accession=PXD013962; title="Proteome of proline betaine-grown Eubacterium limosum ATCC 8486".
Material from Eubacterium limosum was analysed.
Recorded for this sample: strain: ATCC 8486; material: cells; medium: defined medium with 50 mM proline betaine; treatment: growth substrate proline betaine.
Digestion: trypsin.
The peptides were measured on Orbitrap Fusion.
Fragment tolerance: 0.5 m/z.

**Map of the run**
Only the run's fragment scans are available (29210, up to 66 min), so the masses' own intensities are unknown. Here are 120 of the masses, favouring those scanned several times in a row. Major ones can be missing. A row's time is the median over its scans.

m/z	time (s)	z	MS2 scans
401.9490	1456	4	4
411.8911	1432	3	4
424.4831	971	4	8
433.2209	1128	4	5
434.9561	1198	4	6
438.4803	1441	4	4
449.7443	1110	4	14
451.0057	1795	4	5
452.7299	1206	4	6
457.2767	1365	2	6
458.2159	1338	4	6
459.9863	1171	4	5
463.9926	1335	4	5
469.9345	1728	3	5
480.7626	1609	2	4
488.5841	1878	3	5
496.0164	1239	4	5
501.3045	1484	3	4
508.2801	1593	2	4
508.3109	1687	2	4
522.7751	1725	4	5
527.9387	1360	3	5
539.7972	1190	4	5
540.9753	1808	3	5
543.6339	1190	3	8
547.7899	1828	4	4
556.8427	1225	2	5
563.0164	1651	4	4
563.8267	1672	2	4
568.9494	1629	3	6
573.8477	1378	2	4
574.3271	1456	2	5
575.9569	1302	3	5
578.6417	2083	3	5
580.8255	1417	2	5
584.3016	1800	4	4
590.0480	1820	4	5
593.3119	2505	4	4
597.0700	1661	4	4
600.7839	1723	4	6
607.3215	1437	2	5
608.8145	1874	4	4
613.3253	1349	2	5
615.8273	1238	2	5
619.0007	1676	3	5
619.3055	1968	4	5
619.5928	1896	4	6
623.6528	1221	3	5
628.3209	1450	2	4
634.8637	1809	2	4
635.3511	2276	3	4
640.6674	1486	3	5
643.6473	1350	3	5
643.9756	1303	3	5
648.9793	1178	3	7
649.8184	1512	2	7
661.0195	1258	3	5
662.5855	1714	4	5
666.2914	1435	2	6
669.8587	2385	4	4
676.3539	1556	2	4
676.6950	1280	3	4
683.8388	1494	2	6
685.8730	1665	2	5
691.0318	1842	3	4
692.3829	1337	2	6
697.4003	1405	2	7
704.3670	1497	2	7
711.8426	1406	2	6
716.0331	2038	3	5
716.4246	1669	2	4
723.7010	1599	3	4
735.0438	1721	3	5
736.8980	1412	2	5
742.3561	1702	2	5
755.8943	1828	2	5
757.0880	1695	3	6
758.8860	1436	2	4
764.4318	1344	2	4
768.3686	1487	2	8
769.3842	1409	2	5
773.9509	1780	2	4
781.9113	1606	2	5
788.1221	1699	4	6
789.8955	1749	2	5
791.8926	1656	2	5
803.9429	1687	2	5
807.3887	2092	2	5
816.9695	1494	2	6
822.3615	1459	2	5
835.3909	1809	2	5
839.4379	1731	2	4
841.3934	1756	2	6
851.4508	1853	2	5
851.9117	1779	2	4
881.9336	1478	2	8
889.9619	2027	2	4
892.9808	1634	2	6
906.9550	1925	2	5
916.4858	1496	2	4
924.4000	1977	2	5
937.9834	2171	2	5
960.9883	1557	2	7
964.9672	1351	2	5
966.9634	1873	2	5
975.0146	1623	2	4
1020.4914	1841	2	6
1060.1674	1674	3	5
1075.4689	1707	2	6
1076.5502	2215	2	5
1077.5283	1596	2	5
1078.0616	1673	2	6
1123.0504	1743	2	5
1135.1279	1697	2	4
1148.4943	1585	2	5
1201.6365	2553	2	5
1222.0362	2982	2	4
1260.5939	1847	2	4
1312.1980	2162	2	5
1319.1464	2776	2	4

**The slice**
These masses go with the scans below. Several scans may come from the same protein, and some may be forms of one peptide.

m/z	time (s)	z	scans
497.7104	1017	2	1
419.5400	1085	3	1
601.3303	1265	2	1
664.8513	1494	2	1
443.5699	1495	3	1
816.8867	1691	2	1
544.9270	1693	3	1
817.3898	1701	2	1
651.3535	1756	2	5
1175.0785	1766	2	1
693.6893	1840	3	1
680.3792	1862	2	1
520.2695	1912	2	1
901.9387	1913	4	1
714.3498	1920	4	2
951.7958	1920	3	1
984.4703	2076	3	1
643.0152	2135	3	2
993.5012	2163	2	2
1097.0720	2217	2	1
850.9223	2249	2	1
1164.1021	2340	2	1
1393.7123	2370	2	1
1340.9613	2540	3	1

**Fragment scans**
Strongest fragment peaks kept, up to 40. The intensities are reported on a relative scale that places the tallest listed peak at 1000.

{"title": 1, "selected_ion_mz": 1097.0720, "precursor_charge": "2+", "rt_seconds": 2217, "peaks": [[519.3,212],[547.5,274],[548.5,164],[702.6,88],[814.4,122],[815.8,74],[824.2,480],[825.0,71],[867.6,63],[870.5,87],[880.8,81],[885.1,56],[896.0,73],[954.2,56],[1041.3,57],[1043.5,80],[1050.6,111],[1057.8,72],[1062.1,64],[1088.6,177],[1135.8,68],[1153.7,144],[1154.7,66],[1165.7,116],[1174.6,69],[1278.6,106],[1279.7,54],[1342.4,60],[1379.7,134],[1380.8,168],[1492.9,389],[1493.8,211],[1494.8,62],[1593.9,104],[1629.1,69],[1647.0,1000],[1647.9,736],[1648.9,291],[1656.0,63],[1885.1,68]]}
Peak annotations: y9 = 1050.6; y10 = 1165.7; y11 = 1278.6; y12 = 1379.7; y13 = 1492.9; y15 = 1647.0; y15^2+ = 824.2; y16^2+ = 880.8; b6 = 547.5; b9 = 814.4; b17 = 1656.0; y15-18 = 1629.1; a6 = 519.3; y11 isotope = 1279.7; y13 isotope = 1493.8; y15 isotope = 1647.9
Best hit: AAAYGIPGLTIDGNDIIEVYK (90%)
Protein: Pyruvate dehydrogenase (B2M23_13200, A0AAC9W4S4)

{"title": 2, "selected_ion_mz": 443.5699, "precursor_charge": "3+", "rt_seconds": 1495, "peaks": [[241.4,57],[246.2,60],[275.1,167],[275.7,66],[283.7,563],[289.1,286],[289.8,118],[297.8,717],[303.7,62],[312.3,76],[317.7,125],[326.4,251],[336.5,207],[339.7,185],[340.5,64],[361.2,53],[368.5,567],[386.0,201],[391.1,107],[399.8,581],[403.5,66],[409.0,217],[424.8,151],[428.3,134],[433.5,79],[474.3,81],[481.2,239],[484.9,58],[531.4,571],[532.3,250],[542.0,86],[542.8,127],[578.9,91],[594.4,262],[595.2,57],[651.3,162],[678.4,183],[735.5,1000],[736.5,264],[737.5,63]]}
Peak annotations: y2 = 246.2; y3 = 361.2; y4 = 474.3; y5 = 531.4; y6 = 678.4; y6^2+ = 339.7; y7 = 735.5; y7^2+ = 368.5; b5 = 481.2; b5^2+ = 241.4; b6 = 594.4; b6^2+ = 297.8; b7 = 651.3; b7^2+ = 326.4; b8^2+ = 399.8; b9^2+ = 428.3; b10^2+ = 484.9; y8^2+ or y12^3+ = 424.8; y5 isotope = 532.3; y7 isotope = 736.5
Best hit: GHSQAIGFGLDVK (99%)
Protein: Pyruvate dehydrogenase (B2M23_13200, A0AAC9W4S4)

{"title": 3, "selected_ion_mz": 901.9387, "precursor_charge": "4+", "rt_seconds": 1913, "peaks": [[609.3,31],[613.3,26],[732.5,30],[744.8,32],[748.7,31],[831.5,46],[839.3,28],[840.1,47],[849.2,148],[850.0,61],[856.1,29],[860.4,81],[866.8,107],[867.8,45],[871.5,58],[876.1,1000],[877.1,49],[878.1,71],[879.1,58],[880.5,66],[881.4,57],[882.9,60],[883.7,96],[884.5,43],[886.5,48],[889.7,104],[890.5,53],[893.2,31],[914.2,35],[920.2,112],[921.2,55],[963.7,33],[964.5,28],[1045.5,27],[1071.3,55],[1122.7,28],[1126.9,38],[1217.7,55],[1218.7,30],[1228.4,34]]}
Peak annotations: y5 = 613.3; y17^2+ = 914.2; y18^2+ = 963.7; y21^2+ = 1071.3; b17^2+ = 840.1; b18^2+ = 889.7
Best hit: GQVHGTTHLSMGQEGSAVGAC[Carbamidomethyl]LALDEGDLVSLTHR selected as M+1 (60%) or other (40%)
Protein: Pyruvate dehydrogenase (B2M23_13200, A0AAC9W4S4), if the peptide is right

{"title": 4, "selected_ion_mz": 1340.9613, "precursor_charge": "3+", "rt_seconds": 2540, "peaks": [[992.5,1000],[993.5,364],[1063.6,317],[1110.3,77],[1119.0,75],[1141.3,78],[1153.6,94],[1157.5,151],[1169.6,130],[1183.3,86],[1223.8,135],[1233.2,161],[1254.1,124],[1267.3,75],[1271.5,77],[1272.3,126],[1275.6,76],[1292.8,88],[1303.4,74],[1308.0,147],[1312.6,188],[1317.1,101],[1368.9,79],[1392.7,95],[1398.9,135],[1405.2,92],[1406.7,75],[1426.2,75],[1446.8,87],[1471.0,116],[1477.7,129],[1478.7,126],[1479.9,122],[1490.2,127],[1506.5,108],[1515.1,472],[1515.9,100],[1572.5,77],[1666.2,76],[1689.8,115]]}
Peak annotations: no ion series assigned
Best hit: no reliable match

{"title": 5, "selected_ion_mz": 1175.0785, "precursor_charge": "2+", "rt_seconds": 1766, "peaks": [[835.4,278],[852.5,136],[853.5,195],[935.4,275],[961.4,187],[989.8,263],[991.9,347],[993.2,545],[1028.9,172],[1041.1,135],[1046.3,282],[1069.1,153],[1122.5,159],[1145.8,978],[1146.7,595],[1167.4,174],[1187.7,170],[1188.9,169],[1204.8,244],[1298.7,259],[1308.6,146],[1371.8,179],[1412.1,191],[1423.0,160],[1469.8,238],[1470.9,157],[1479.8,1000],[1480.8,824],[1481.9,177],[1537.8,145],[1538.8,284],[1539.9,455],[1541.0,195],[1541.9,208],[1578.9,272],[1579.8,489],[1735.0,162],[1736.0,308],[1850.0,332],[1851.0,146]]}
Peak annotations: y9 = 935.4; y11 = 1145.8; y15 = 1479.8; y16 = 1578.9; y18 = 1735.0; y19 = 1850.0; y20^2+ = 961.4; y21^2+ = 989.8; y22^2+ = 1046.3; b14 = 1204.8; b10-18 = 852.5; b10-17 = 853.5; b14-17 = 1187.7; y11 isotope = 1146.7; y15 isotope = 1480.8; y19 isotope = 1851.0
Best hit: SGNIGAN[Deamidated]GVVGGGYPLSC[Carbamidomethyl]GAALTQK (80%) or other (20%)
Protein: Pyruvate dehydrogenase (B2M23_13200, A0AAC9W4S4), if the peptide is right

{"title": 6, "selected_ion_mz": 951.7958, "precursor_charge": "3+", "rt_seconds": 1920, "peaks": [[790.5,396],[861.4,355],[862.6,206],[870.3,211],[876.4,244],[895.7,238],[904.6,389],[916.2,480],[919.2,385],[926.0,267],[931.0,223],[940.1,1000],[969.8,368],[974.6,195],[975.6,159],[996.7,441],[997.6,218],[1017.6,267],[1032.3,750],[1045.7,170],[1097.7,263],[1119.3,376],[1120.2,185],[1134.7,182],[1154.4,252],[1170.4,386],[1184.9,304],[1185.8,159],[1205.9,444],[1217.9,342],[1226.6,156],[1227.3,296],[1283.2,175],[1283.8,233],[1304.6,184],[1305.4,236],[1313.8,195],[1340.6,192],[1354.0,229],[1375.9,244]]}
Peak annotations: y7 = 790.5; y8 = 861.4; y9 = 974.6; y10 = 1045.7; y12 = 1217.9; y14 = 1375.9; y19^2+ = 969.8; y22^2+ = 1119.3; y23^2+ = 1184.9; y25^2+ = 1313.8; y25^3+ = 876.4; b12 = 1340.6; b17^2+ = 904.6; b18^2+ = 940.1; b19^2+ = 996.7; b20^2+ = 1032.3; b21^2+ = 1097.7; b22^2+ = 1154.4; b26^2+ = 1354.0; b17-18^2+ = 895.7; b18-18^2+ = 931.0; b25^2+ or y25-18^2+ = 1304.6; y8 isotope = 862.6
Best hit: ILEEMGLEHC[Carbamidomethyl]GAHGTTAALAMLNDAVK selected as M+1 (99%)
Protein: UPF0210 protein B2M23_19310 (B2M23_19310, A0AAC9QXS4)

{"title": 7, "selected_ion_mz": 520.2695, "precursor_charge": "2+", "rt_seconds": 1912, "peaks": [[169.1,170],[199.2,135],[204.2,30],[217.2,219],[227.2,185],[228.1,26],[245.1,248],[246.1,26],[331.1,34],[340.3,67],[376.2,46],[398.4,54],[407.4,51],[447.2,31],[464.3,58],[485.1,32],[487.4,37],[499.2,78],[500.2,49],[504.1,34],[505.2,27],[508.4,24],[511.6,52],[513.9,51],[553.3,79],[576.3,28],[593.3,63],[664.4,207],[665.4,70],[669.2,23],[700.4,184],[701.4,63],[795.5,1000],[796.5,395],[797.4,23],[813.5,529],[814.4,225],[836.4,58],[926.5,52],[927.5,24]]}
Peak annotations: y2 = 204.2; y4 = 464.3; y5 = 593.3; y6 = 664.4; y7 = 795.5; y7^2+ = 398.4; y8 = 926.5; b2 = 245.1; b3 = 376.2; b4 = 447.2; b5 = 576.3; b7 = 836.4; b2-18 = 227.2; a2 = 217.2; y6 isotope = 665.4; y7 isotope = 796.5; y8 isotope = 927.5
Best hit: LMMAEFLGK (99%)
Protein: Pyruvate dehydrogenase (B2M23_13200, A0AAC9W4S4)

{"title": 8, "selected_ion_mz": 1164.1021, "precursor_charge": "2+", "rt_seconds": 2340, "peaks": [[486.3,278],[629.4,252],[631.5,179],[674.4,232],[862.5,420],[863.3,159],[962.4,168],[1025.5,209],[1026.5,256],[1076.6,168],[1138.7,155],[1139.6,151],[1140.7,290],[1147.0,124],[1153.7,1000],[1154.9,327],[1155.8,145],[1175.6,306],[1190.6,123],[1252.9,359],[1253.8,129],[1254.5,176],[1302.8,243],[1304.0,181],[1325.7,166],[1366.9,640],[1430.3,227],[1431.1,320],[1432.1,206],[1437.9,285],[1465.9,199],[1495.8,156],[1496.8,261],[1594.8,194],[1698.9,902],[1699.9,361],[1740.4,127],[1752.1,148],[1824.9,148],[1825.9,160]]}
Peak annotations: y4 = 486.3; y6 = 674.4; y8 = 862.5; y9 = 1025.5; y10 = 1138.7; y11 = 1252.9; y12 = 1366.9; y13 = 1495.8; y14 = 1594.8; b11 = 1302.8; b12 = 1465.9; b16-17 = 1824.9; y8 isotope = 863.3; y11 isotope = 1253.8; b16-17 isotope = 1825.9
Best hit: LPVIFYVENNLYGMSTPIEK (90%)
Protein: Pyruvate dehydrogenase (B2M23_13200, A0AAC9W4S4)

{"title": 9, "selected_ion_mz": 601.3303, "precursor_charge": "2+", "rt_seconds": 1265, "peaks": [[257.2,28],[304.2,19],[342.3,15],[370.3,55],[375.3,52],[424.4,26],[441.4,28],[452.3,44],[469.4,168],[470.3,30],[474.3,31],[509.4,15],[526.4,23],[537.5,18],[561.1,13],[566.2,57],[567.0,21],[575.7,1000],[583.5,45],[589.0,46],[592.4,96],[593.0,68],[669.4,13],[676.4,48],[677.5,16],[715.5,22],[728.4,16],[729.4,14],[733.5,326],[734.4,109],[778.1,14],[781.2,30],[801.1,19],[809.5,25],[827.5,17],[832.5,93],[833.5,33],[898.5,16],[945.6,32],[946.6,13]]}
Peak annotations: y2 = 304.2; y3 = 375.3; y4 = 474.3; y6 = 676.4; y7 = 733.5; y8 = 832.5; y9 = 945.6; b3 = 257.2; b4 = 370.3; b5 = 469.4; b6 = 526.4; b9 = 827.5; b10 = 898.5; y7-18 = 715.5; b5-17 = 452.3; b9-18 = 809.5; a5 = 441.4; precursor-18^2+ = 592.4; b5 isotope = 470.3; y6 isotope = 677.5; y7 isotope = 734.4; y8 isotope = 833.5; y9 isotope = 946.6
Best hit: AGQLVGTTVAER (99%)
Protein: UPF0210 protein B2M23_19310 (B2M23_19310, A0AAC9QXS4)

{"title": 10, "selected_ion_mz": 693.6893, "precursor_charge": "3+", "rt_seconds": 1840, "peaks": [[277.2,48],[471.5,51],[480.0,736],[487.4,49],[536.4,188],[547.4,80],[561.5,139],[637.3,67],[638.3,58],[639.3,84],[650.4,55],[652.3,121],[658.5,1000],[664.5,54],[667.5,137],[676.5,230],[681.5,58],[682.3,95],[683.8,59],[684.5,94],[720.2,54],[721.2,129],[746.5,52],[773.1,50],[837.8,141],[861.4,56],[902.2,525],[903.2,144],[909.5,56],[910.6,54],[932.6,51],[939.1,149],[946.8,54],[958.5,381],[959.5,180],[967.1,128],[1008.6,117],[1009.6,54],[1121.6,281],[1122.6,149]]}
Peak annotations: y4 = 487.4; y6 = 746.5; y7 = 861.4; y8^2+ = 480.0; y9^2+ = 536.4; y13^2+ = 773.1; y15^2+ = 902.2; b2 = 277.2; b5 = 650.4; b8 = 1008.6; b9 = 1121.6; b9^2+ = 561.5; b11^2+ = 667.5; b16^2+ = 967.1; b11-18^2+ = 658.5; y14^2+ or b14-18^2+ = 837.8; y8 or y16^2+ = 958.5; b8 isotope = 1009.6; b9 isotope = 1122.6
Best hit: YLEEDKVMLPDQMVQIK (99%)
Protein: Pyruvate dehydrogenase (B2M23_13200, A0AAC9W4S4)

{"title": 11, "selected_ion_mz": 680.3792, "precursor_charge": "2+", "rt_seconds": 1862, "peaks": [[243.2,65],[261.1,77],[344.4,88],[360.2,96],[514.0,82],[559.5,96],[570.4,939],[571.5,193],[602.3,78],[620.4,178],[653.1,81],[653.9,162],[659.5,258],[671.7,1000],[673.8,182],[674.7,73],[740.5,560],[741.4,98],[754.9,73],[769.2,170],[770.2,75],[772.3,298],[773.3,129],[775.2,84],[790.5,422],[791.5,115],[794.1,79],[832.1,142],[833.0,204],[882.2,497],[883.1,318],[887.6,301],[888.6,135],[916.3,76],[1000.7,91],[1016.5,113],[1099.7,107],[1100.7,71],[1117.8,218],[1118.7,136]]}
Peak annotations: y2 = 261.1; y3 = 360.2; y5 = 570.4; y7 = 740.5; y8 = 887.6; y9 = 1016.5; y10 = 1117.8; y10^2+ = 559.5; b3 = 344.4; b5 = 620.4; b7 = 790.5; b9 = 1000.7; b10 = 1099.7; b5-18 = 602.3; precursor-18^2+ = 671.7; y5 isotope = 571.5; y7 isotope = 741.4; b7 isotope = 791.5; y8 isotope = 888.6; y10 isotope = 1118.7
Best hit: IETEFGIPIVNK (99%)
Protein: UPF0210 protein B2M23_19310 (B2M23_19310, A0AAC9QXS4)

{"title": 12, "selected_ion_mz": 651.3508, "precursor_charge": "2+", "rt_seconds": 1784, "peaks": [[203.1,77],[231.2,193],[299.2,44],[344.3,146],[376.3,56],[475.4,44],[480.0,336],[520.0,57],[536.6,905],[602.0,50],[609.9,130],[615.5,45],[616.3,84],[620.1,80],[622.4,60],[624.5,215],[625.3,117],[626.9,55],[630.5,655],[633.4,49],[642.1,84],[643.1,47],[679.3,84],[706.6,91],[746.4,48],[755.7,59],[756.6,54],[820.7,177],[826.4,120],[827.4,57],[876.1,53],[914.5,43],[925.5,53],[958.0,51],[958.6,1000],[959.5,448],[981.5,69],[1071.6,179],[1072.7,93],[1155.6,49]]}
Relative to scan 10, this peptide measures about 777.36 Da lighter. Shared peaks include that scan's y6, y8^2+ and y9^2+. Moved by the same mass: scan 10's b8 to 231.2 (b2 here), b9 to 344.3 (b3 here).
Peak annotations: y6 = 746.4; y8 = 958.6; y8^2+ = 480.0; y9 = 1071.6; y9^2+ = 536.6; y10^2+ = 602.0; b2 = 231.2; b3 = 344.3; b8 = 914.5; b10 = 1155.6; a2 = 203.1; y8 isotope = 959.5; y9 isotope = 1072.7
Best hit: VMLPDQMVQIK (99%)
Protein: Pyruvate dehydrogenase (B2M23_13200, A0AAC9W4S4)

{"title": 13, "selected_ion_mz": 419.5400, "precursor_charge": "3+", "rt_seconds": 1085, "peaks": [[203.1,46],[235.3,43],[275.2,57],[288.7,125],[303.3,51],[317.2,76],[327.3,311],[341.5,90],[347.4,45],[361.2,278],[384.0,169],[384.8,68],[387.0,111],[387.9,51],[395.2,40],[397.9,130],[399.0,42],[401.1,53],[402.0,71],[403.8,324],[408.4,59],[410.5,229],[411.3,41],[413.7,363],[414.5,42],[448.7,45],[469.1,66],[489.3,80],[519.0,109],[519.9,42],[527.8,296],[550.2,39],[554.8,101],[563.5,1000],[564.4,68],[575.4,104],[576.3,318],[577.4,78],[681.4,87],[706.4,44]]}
Peak annotations: y3 = 361.2; y4 = 489.3; y5 = 576.3; y5^2+ = 288.7; y9^2+ = 527.8; y10^2+ = 563.5; b2 = 203.1; b4^2+ = 235.3; b6 = 681.4; b6^2+ = 341.5; b8^2+ = 448.7; y9-18^2+ = 519.0; precursor-18^3+ = 413.7; y5 isotope = 577.4
Best hit: MAEHLVSQGER (99%)
Protein: UPF0210 protein B2M23_19310 (B2M23_19310, A0AAC9QXS4)

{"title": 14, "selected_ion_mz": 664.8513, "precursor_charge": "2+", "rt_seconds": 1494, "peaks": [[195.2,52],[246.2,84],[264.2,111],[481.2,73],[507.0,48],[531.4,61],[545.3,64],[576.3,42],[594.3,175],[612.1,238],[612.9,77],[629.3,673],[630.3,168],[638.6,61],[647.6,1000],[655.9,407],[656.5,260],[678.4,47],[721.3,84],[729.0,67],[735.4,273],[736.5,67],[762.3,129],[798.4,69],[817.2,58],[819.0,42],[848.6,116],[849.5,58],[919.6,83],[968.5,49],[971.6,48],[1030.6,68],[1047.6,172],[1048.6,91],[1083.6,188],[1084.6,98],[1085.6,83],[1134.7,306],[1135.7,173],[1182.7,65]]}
Same neutral mass as scan 2, in a different charge state and at about the same time. The peaks in common include that scan's b5, b6, y2, y5, y6 and y7.
Peak annotations: y2 = 246.2; y5 = 531.4; y6 = 678.4; y7 = 735.4; y8 = 848.6; y9 = 919.6; y10 = 1047.6; y11 = 1134.7; b2 = 195.2; b5 = 481.2; b6 = 594.3; b8 = 798.4; b10 = 968.5; b11 = 1083.6; b12 = 1182.7; y10-17 = 1030.6; b3-18 = 264.2; b6-18 = 576.3; precursor-18^2+ = 655.9; y7 isotope = 736.5; y8 isotope = 849.5; y10 isotope = 1048.6; b11 isotope = 1084.6; y11 isotope = 1135.7
Best hit: GHSQAIGFGLDVK (99%)
Protein: Pyruvate dehydrogenase (B2M23_13200, A0AAC9W4S4)

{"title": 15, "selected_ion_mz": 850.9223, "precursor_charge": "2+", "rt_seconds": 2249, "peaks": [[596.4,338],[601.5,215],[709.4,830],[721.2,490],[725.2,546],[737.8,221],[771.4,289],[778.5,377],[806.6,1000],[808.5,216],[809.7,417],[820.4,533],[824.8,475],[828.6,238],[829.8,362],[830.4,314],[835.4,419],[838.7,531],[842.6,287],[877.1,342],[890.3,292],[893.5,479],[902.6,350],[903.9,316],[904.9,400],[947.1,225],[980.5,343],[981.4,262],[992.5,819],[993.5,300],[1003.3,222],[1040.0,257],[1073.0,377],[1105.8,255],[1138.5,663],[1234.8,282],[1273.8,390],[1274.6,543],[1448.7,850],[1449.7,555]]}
Peak annotations: y5 = 596.4; y6 = 709.4; y7 = 808.5; y9 = 980.5; y12 = 1273.8; b7 = 721.2; b9 = 893.5; b10 = 992.5; b11 = 1105.8; b12 = 1234.8; b14 = 1448.7; y9 isotope = 981.4; b10 isotope = 993.5; b14 isotope = 1449.7
Best hit: NSPEPPVTAVLEDVYA (90%)
Protein: Pyruvate dehydrogenase (B2M23_13200, A0AAC9W4S4)

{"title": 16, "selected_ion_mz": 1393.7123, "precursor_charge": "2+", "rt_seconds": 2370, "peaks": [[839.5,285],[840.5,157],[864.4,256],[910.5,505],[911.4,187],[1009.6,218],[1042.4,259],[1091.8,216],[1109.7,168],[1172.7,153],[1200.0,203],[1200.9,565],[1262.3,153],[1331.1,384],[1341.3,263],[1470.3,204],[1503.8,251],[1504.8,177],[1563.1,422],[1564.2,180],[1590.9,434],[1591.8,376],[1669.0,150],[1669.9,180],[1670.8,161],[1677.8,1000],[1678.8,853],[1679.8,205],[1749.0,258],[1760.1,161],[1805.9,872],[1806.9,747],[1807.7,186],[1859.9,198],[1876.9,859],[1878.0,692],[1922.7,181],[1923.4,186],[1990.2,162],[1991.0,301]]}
Peak annotations: y7 = 839.5; y8 = 910.5; y9 = 1009.6; y10 = 1172.7; y13 = 1503.8; y14 = 1590.9; y15 = 1677.8; y16 = 1749.0; y17 = 1805.9; y18 = 1876.9; y19 = 1990.2; y23^2+ = 1200.9; b12 = 1109.7; y18-17 = 1859.9; b12-18 = 1091.8; y7 isotope = 840.5; y8 isotope = 911.4; y13 isotope = 1504.8; y14 isotope = 1591.8; y15 isotope = 1678.8; y17 isotope = 1806.9; y18 isotope = 1878.0
Best hit: VSVTPISLIAGASSDTDYVAYAETLDK (90%)
Protein: UPF0210 protein B2M23_19310 (B2M23_19310, A0AAC9QXS4)

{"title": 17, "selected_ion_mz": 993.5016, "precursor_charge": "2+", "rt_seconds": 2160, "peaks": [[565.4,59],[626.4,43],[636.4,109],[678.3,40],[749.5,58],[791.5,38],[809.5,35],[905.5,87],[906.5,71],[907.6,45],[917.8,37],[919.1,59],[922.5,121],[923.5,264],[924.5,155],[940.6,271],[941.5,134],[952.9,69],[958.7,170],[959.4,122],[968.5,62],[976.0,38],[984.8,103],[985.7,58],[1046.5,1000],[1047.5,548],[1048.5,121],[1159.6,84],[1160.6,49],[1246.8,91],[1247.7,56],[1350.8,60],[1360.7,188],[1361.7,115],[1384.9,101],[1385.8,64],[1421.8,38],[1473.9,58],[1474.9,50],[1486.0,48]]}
Peak annotations: y4 = 565.4; y5 = 636.4; y6 = 749.5; y9 = 1046.5; y10 = 1159.6; y11 = 1246.8; y12 = 1360.7; y13 = 1473.9; b6 = 626.4; b9 = 940.6; b13 = 1350.8; b14 = 1421.8; b8-18 = 809.5; b9-18 = 922.5; b9-17 = 923.5; precursor-18^2+ = 984.8; b9-17 isotope = 924.5; b9 isotope = 941.5; y9 isotope = 1047.5; y10 isotope = 1160.6; y11 isotope = 1247.7; y12 isotope = 1361.7; y13 isotope = 1474.9
Best hit: GDLNLINSIPEALAC[Carbamidomethyl]TER (99%)
Protein: UPF0210 protein B2M23_19310 (B2M23_19310, A0AAC9QXS4)

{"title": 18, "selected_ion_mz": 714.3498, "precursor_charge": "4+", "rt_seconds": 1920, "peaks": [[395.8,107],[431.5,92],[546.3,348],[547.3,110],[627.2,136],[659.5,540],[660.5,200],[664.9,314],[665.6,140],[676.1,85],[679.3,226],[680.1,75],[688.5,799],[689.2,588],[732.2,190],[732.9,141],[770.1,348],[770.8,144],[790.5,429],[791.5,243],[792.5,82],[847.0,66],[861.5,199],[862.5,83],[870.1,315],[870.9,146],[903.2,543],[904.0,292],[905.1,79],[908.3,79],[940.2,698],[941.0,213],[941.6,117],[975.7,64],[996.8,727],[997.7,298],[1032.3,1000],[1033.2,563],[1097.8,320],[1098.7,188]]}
Peak annotations: y5 = 546.3; y6 = 659.5; y7 = 790.5; y7^2+ = 395.8; y8 = 861.5; y8^2+ = 431.5; y14^2+ = 688.5; b18^2+ = 940.2; b18^3+ = 627.2; b19^2+ = 996.8; b19^3+ = 664.9; b20^2+ = 1032.3; b21^2+ = 1097.8; b21^3+ = 732.2; b22^3+ = 770.1; b25^3+ = 870.1; b26^3+ = 903.2; y5 isotope = 547.3; y6 isotope = 660.5; y7 isotope = 791.5; y8 isotope = 862.5
Best hit: ILEEMGLEHC[Carbamidomethyl]GAHGTTAALAMLNDAVK selected as M+2 (90%)
Protein: UPF0210 protein B2M23_19310 (B2M23_19310, A0AAC9QXS4)

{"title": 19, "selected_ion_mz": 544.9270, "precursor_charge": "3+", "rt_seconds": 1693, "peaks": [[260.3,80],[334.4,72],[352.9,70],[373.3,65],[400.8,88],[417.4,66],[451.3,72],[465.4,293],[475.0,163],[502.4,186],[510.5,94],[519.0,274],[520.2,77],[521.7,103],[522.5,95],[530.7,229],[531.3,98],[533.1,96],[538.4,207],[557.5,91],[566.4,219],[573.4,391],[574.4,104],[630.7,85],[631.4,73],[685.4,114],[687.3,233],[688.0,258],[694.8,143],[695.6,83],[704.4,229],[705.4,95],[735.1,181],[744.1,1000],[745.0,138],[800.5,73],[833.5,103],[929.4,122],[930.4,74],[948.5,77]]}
Peak annotations: y2 = 260.3; y3 = 373.3; y4 = 502.4; y5 = 573.4; y6 = 704.4; y6^2+ = 352.9; y7 = 833.5; y7^2+ = 417.4; y8 = 948.5; y8^2+ = 475.0; b4 = 451.3; b5 = 538.4; b6 = 685.4; b7 = 800.5; b7^2+ = 400.8; b8 = 929.4; b8^2+ = 465.4; b9^2+ = 530.7; b10^2+ = 566.4; b11^2+ = 630.7; b12^2+ = 687.3; b13^2+ = 744.1; b10-18^2+ = 557.5; b13-18^2+ = 735.1; y5 isotope = 574.4; y6 isotope = 705.4; b8 isotope = 930.4
Best hit: HQNASFDEMAEIIK (99%)
Protein: UPF0210 protein B2M23_19310 (B2M23_19310, A0AAC9QXS4)

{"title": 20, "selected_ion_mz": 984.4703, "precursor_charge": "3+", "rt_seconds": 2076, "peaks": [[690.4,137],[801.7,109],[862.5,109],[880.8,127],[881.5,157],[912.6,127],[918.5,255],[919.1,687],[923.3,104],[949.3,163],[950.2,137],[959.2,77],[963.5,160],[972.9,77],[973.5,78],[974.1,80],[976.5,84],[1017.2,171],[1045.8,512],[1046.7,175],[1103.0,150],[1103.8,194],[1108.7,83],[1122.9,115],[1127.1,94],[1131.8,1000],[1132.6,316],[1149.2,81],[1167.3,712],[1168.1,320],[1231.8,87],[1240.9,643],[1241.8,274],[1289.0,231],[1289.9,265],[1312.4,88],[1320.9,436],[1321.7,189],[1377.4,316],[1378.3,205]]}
Peak annotations: y14^2+ = 801.7; y16^2+ = 923.3; y17^2+ = 973.5; y19^2+ = 1045.8; y20^2+ = 1103.0; y21^2+ = 1131.8; y22^2+ = 1167.3; y23^2+ = 1240.9; y24^2+ = 1320.9; y24^3+ = 880.8; y25^2+ = 1377.4; y25^3+ = 918.5; b9 = 919.1; y9 or y18^2+ = 1017.2
Best hit: VVLC[Carbamidomethyl]FAGDGSTNEGNFHESLNLASVWK (90%)
Protein: Pyruvate dehydrogenase (B2M23_13200, A0AAC9W4S4)

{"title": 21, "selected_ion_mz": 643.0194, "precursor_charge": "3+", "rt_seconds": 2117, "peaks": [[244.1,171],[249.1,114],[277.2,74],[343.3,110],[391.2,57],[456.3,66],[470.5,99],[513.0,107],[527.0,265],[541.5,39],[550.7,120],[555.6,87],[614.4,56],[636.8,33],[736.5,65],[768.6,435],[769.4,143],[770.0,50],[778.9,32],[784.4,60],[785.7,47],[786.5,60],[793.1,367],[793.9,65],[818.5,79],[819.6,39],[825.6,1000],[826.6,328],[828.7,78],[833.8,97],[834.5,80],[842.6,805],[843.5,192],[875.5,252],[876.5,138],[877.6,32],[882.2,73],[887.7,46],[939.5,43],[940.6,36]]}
Peak annotations: y2 = 244.1; y3 = 343.3; y4 = 456.3; y6 = 614.4; y8 = 818.5; y9 = 875.5; b9 = 939.5; b9^2+ = 470.5; b10^2+ = 527.0; b11^2+ = 555.6; b15^2+ = 736.5; b16^2+ = 793.1; b17^2+ = 842.6; b4-18 = 391.2; b17-18^2+ or b17-17^2+ = 833.8; y8 isotope = 819.6; y9 isotope = 876.5
Best hit: AAHEIGVNFIGGFSALVPK (90%)
Protein: UPF0210 protein B2M23_19310 (B2M23_19310, A0AAC9QXS4)

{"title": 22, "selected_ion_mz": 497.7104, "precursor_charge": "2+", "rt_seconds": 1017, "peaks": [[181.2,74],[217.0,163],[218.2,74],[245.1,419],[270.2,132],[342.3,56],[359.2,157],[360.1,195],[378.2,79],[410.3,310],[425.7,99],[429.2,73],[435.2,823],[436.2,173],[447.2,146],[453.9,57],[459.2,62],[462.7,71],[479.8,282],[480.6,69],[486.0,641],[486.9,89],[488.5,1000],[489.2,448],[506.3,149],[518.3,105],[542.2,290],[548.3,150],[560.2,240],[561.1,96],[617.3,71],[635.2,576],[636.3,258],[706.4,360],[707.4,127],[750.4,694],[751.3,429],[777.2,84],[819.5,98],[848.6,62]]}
Peak annotations: y3 = 378.2; y4 = 435.2; y5 = 548.3; y6 = 635.2; y7 = 750.4; b2 = 245.1; b3 = 360.1; b4 = 447.2; b5 = 560.2; b7 = 777.2; b3-18 = 342.3; b4-18 = 429.2; b5-18 = 542.2; a2 = 217.0; precursor-18^2+ = 488.5; y4 isotope = 436.2; b5 isotope = 561.1; y6 isotope = 636.3; y7 isotope = 751.3
Best hit: DEDSIGC[Carbamidomethyl]AK (99%)
Protein: UPF0210 protein B2M23_19310 (B2M23_19310, A0AAC9QXS4)

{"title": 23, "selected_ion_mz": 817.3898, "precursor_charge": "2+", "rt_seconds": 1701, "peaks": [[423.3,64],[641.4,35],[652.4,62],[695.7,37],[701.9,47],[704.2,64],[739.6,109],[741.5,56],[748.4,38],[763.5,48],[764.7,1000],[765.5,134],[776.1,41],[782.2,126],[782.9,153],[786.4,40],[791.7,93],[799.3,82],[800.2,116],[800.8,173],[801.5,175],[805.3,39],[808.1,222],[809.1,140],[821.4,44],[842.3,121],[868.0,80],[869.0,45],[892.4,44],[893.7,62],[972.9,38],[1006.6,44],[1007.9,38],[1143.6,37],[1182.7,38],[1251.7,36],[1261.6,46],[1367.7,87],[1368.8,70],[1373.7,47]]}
Peak annotations: y6 = 704.2; y10 = 1182.7; y12 = 1367.7; y13^2+ = 748.4; b7 = 800.2; b12 = 1373.7; b7-18 = 782.2; a4 = 423.3; precursor-18^2+ = 808.1; y12 isotope = 1368.8
Best hit: HQNASFDEMAEIIK selected as M+1 (85%) or other (15%)
Protein: UPF0210 protein B2M23_19310 (B2M23_19310, A0AAC9QXS4)

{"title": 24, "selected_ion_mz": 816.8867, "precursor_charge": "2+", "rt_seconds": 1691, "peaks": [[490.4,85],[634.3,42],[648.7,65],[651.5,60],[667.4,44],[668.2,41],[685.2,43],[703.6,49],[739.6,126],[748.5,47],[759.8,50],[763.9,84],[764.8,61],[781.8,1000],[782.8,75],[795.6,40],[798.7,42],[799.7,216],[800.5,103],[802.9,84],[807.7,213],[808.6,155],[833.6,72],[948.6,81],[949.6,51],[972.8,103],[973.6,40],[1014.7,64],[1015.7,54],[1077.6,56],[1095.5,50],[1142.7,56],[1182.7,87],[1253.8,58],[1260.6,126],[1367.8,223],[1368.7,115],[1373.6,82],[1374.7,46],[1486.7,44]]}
Peak annotations: y7 = 833.6; y8 = 948.6; y9 = 1095.5; y10 = 1182.7; y11 = 1253.8; y12 = 1367.8; y13^2+ = 748.5; b11 = 1260.6; b12 = 1373.6; b13 = 1486.7; y9-18 = 1077.6; y13-18^2+ = 739.6; b6-18 = 667.4; precursor-18^2+ = 807.7; y8 isotope = 949.6; y12 isotope = 1368.7; b12 isotope = 1374.7
Best hit: HQNASFDEMAEIIK (99%)
Protein: UPF0210 protein B2M23_19310 (B2M23_19310, A0AAC9QXS4)

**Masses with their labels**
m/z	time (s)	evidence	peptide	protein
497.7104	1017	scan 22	DEDSIGC[Carbamidomethyl]AK	UPF0210 protein B2M23_19310 (A0AAC9QXS4)
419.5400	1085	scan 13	MAEHLVSQGER	UPF0210 protein B2M23_19310 (A0AAC9QXS4)
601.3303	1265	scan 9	AGQLVGTTVAER	UPF0210 protein B2M23_19310 (A0AAC9QXS4)
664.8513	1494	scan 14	GHSQAIGFGLDVK	Pyruvate dehydrogenase (A0AAC9W4S4)
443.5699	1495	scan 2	GHSQAIGFGLDVK	Pyruvate dehydrogenase (A0AAC9W4S4)
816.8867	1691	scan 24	HQNASFDEMAEIIK	UPF0210 protein B2M23_19310 (A0AAC9QXS4)
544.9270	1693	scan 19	HQNASFDEMAEIIK	UPF0210 protein B2M23_19310 (A0AAC9QXS4)
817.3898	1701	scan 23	HQNASFDEMAEIIK selected as M+1	UPF0210 protein B2M23_19310 (A0AAC9QXS4)
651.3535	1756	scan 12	VMLPDQMVQIK	Pyruvate dehydrogenase (A0AAC9W4S4)
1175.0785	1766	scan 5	SGNIGAN[Deamidated]GVVGGGYPLSC[Carbamidomethyl]GAALTQK (uncertain)	Pyruvate dehydrogenase (A0AAC9W4S4), if the peptide is right
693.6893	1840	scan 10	YLEEDKVMLPDQMVQIK	Pyruvate dehydrogenase (A0AAC9W4S4)
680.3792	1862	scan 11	IETEFGIPIVNK	UPF0210 protein B2M23_19310 (A0AAC9QXS4)
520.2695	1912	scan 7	LMMAEFLGK	Pyruvate dehydrogenase (A0AAC9W4S4)
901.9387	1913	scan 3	GQVHGTTHLSMGQEGSAVGAC[Carbamidomethyl]LALDEGDLVSLTHR selected as M+1 (uncertain)	Pyruvate dehydrogenase (A0AAC9W4S4), if the peptide is right
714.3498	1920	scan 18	ILEEMGLEHC[Carbamidomethyl]GAHGTTAALAMLNDAVK selected as M+2	UPF0210 protein B2M23_19310 (A0AAC9QXS4)
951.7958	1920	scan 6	ILEEMGLEHC[Carbamidomethyl]GAHGTTAALAMLNDAVK selected as M+1	UPF0210 protein B2M23_19310 (A0AAC9QXS4)
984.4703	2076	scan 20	VVLC[Carbamidomethyl]FAGDGSTNEGNFHESLNLASVWK	Pyruvate dehydrogenase (A0AAC9W4S4)
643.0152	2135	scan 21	AAHEIGVNFIGGFSALVPK	UPF0210 protein B2M23_19310 (A0AAC9QXS4)
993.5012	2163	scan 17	GDLNLINSIPEALAC[Carbamidomethyl]TER	UPF0210 protein B2M23_19310 (A0AAC9QXS4)
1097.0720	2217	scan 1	AAAYGIPGLTIDGNDIIEVYK	Pyruvate dehydrogenase (A0AAC9W4S4)
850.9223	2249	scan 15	NSPEPPVTAVLEDVYA	Pyruvate dehydrogenase (A0AAC9W4S4)
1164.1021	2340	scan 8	LPVIFYVENNLYGMSTPIEK	Pyruvate dehydrogenase (A0AAC9W4S4)
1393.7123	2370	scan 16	VSVTPISLIAGASSDTDYVAYAETLDK	UPF0210 protein B2M23_19310 (A0AAC9QXS4)
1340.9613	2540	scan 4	unknown	-

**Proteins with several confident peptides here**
- Scans 1, 2, 7, 8, 10, 12, 14, 15 and 20: 8 peptides of Pyruvate dehydrogenase (B2M23_13200, A0AAC9W4S4). These scans cover residues 67-88, 138-184, 195-215, 272-288 and 304-319 of its 319 residues. Scans 3 and 5 may belong here too.
- Scans 6, 9, 11, 13, 16, 17, 18, 19, 21, 22, 23 and 24: 9 peptides of UPF0210 protein B2M23_19310 (B2M23_19310, A0AAC9QXS4). These scans cover residues 52-74, 76-121, 126-143, 178-186, 231-244, 253-264 and 289-315 of its 452 residues.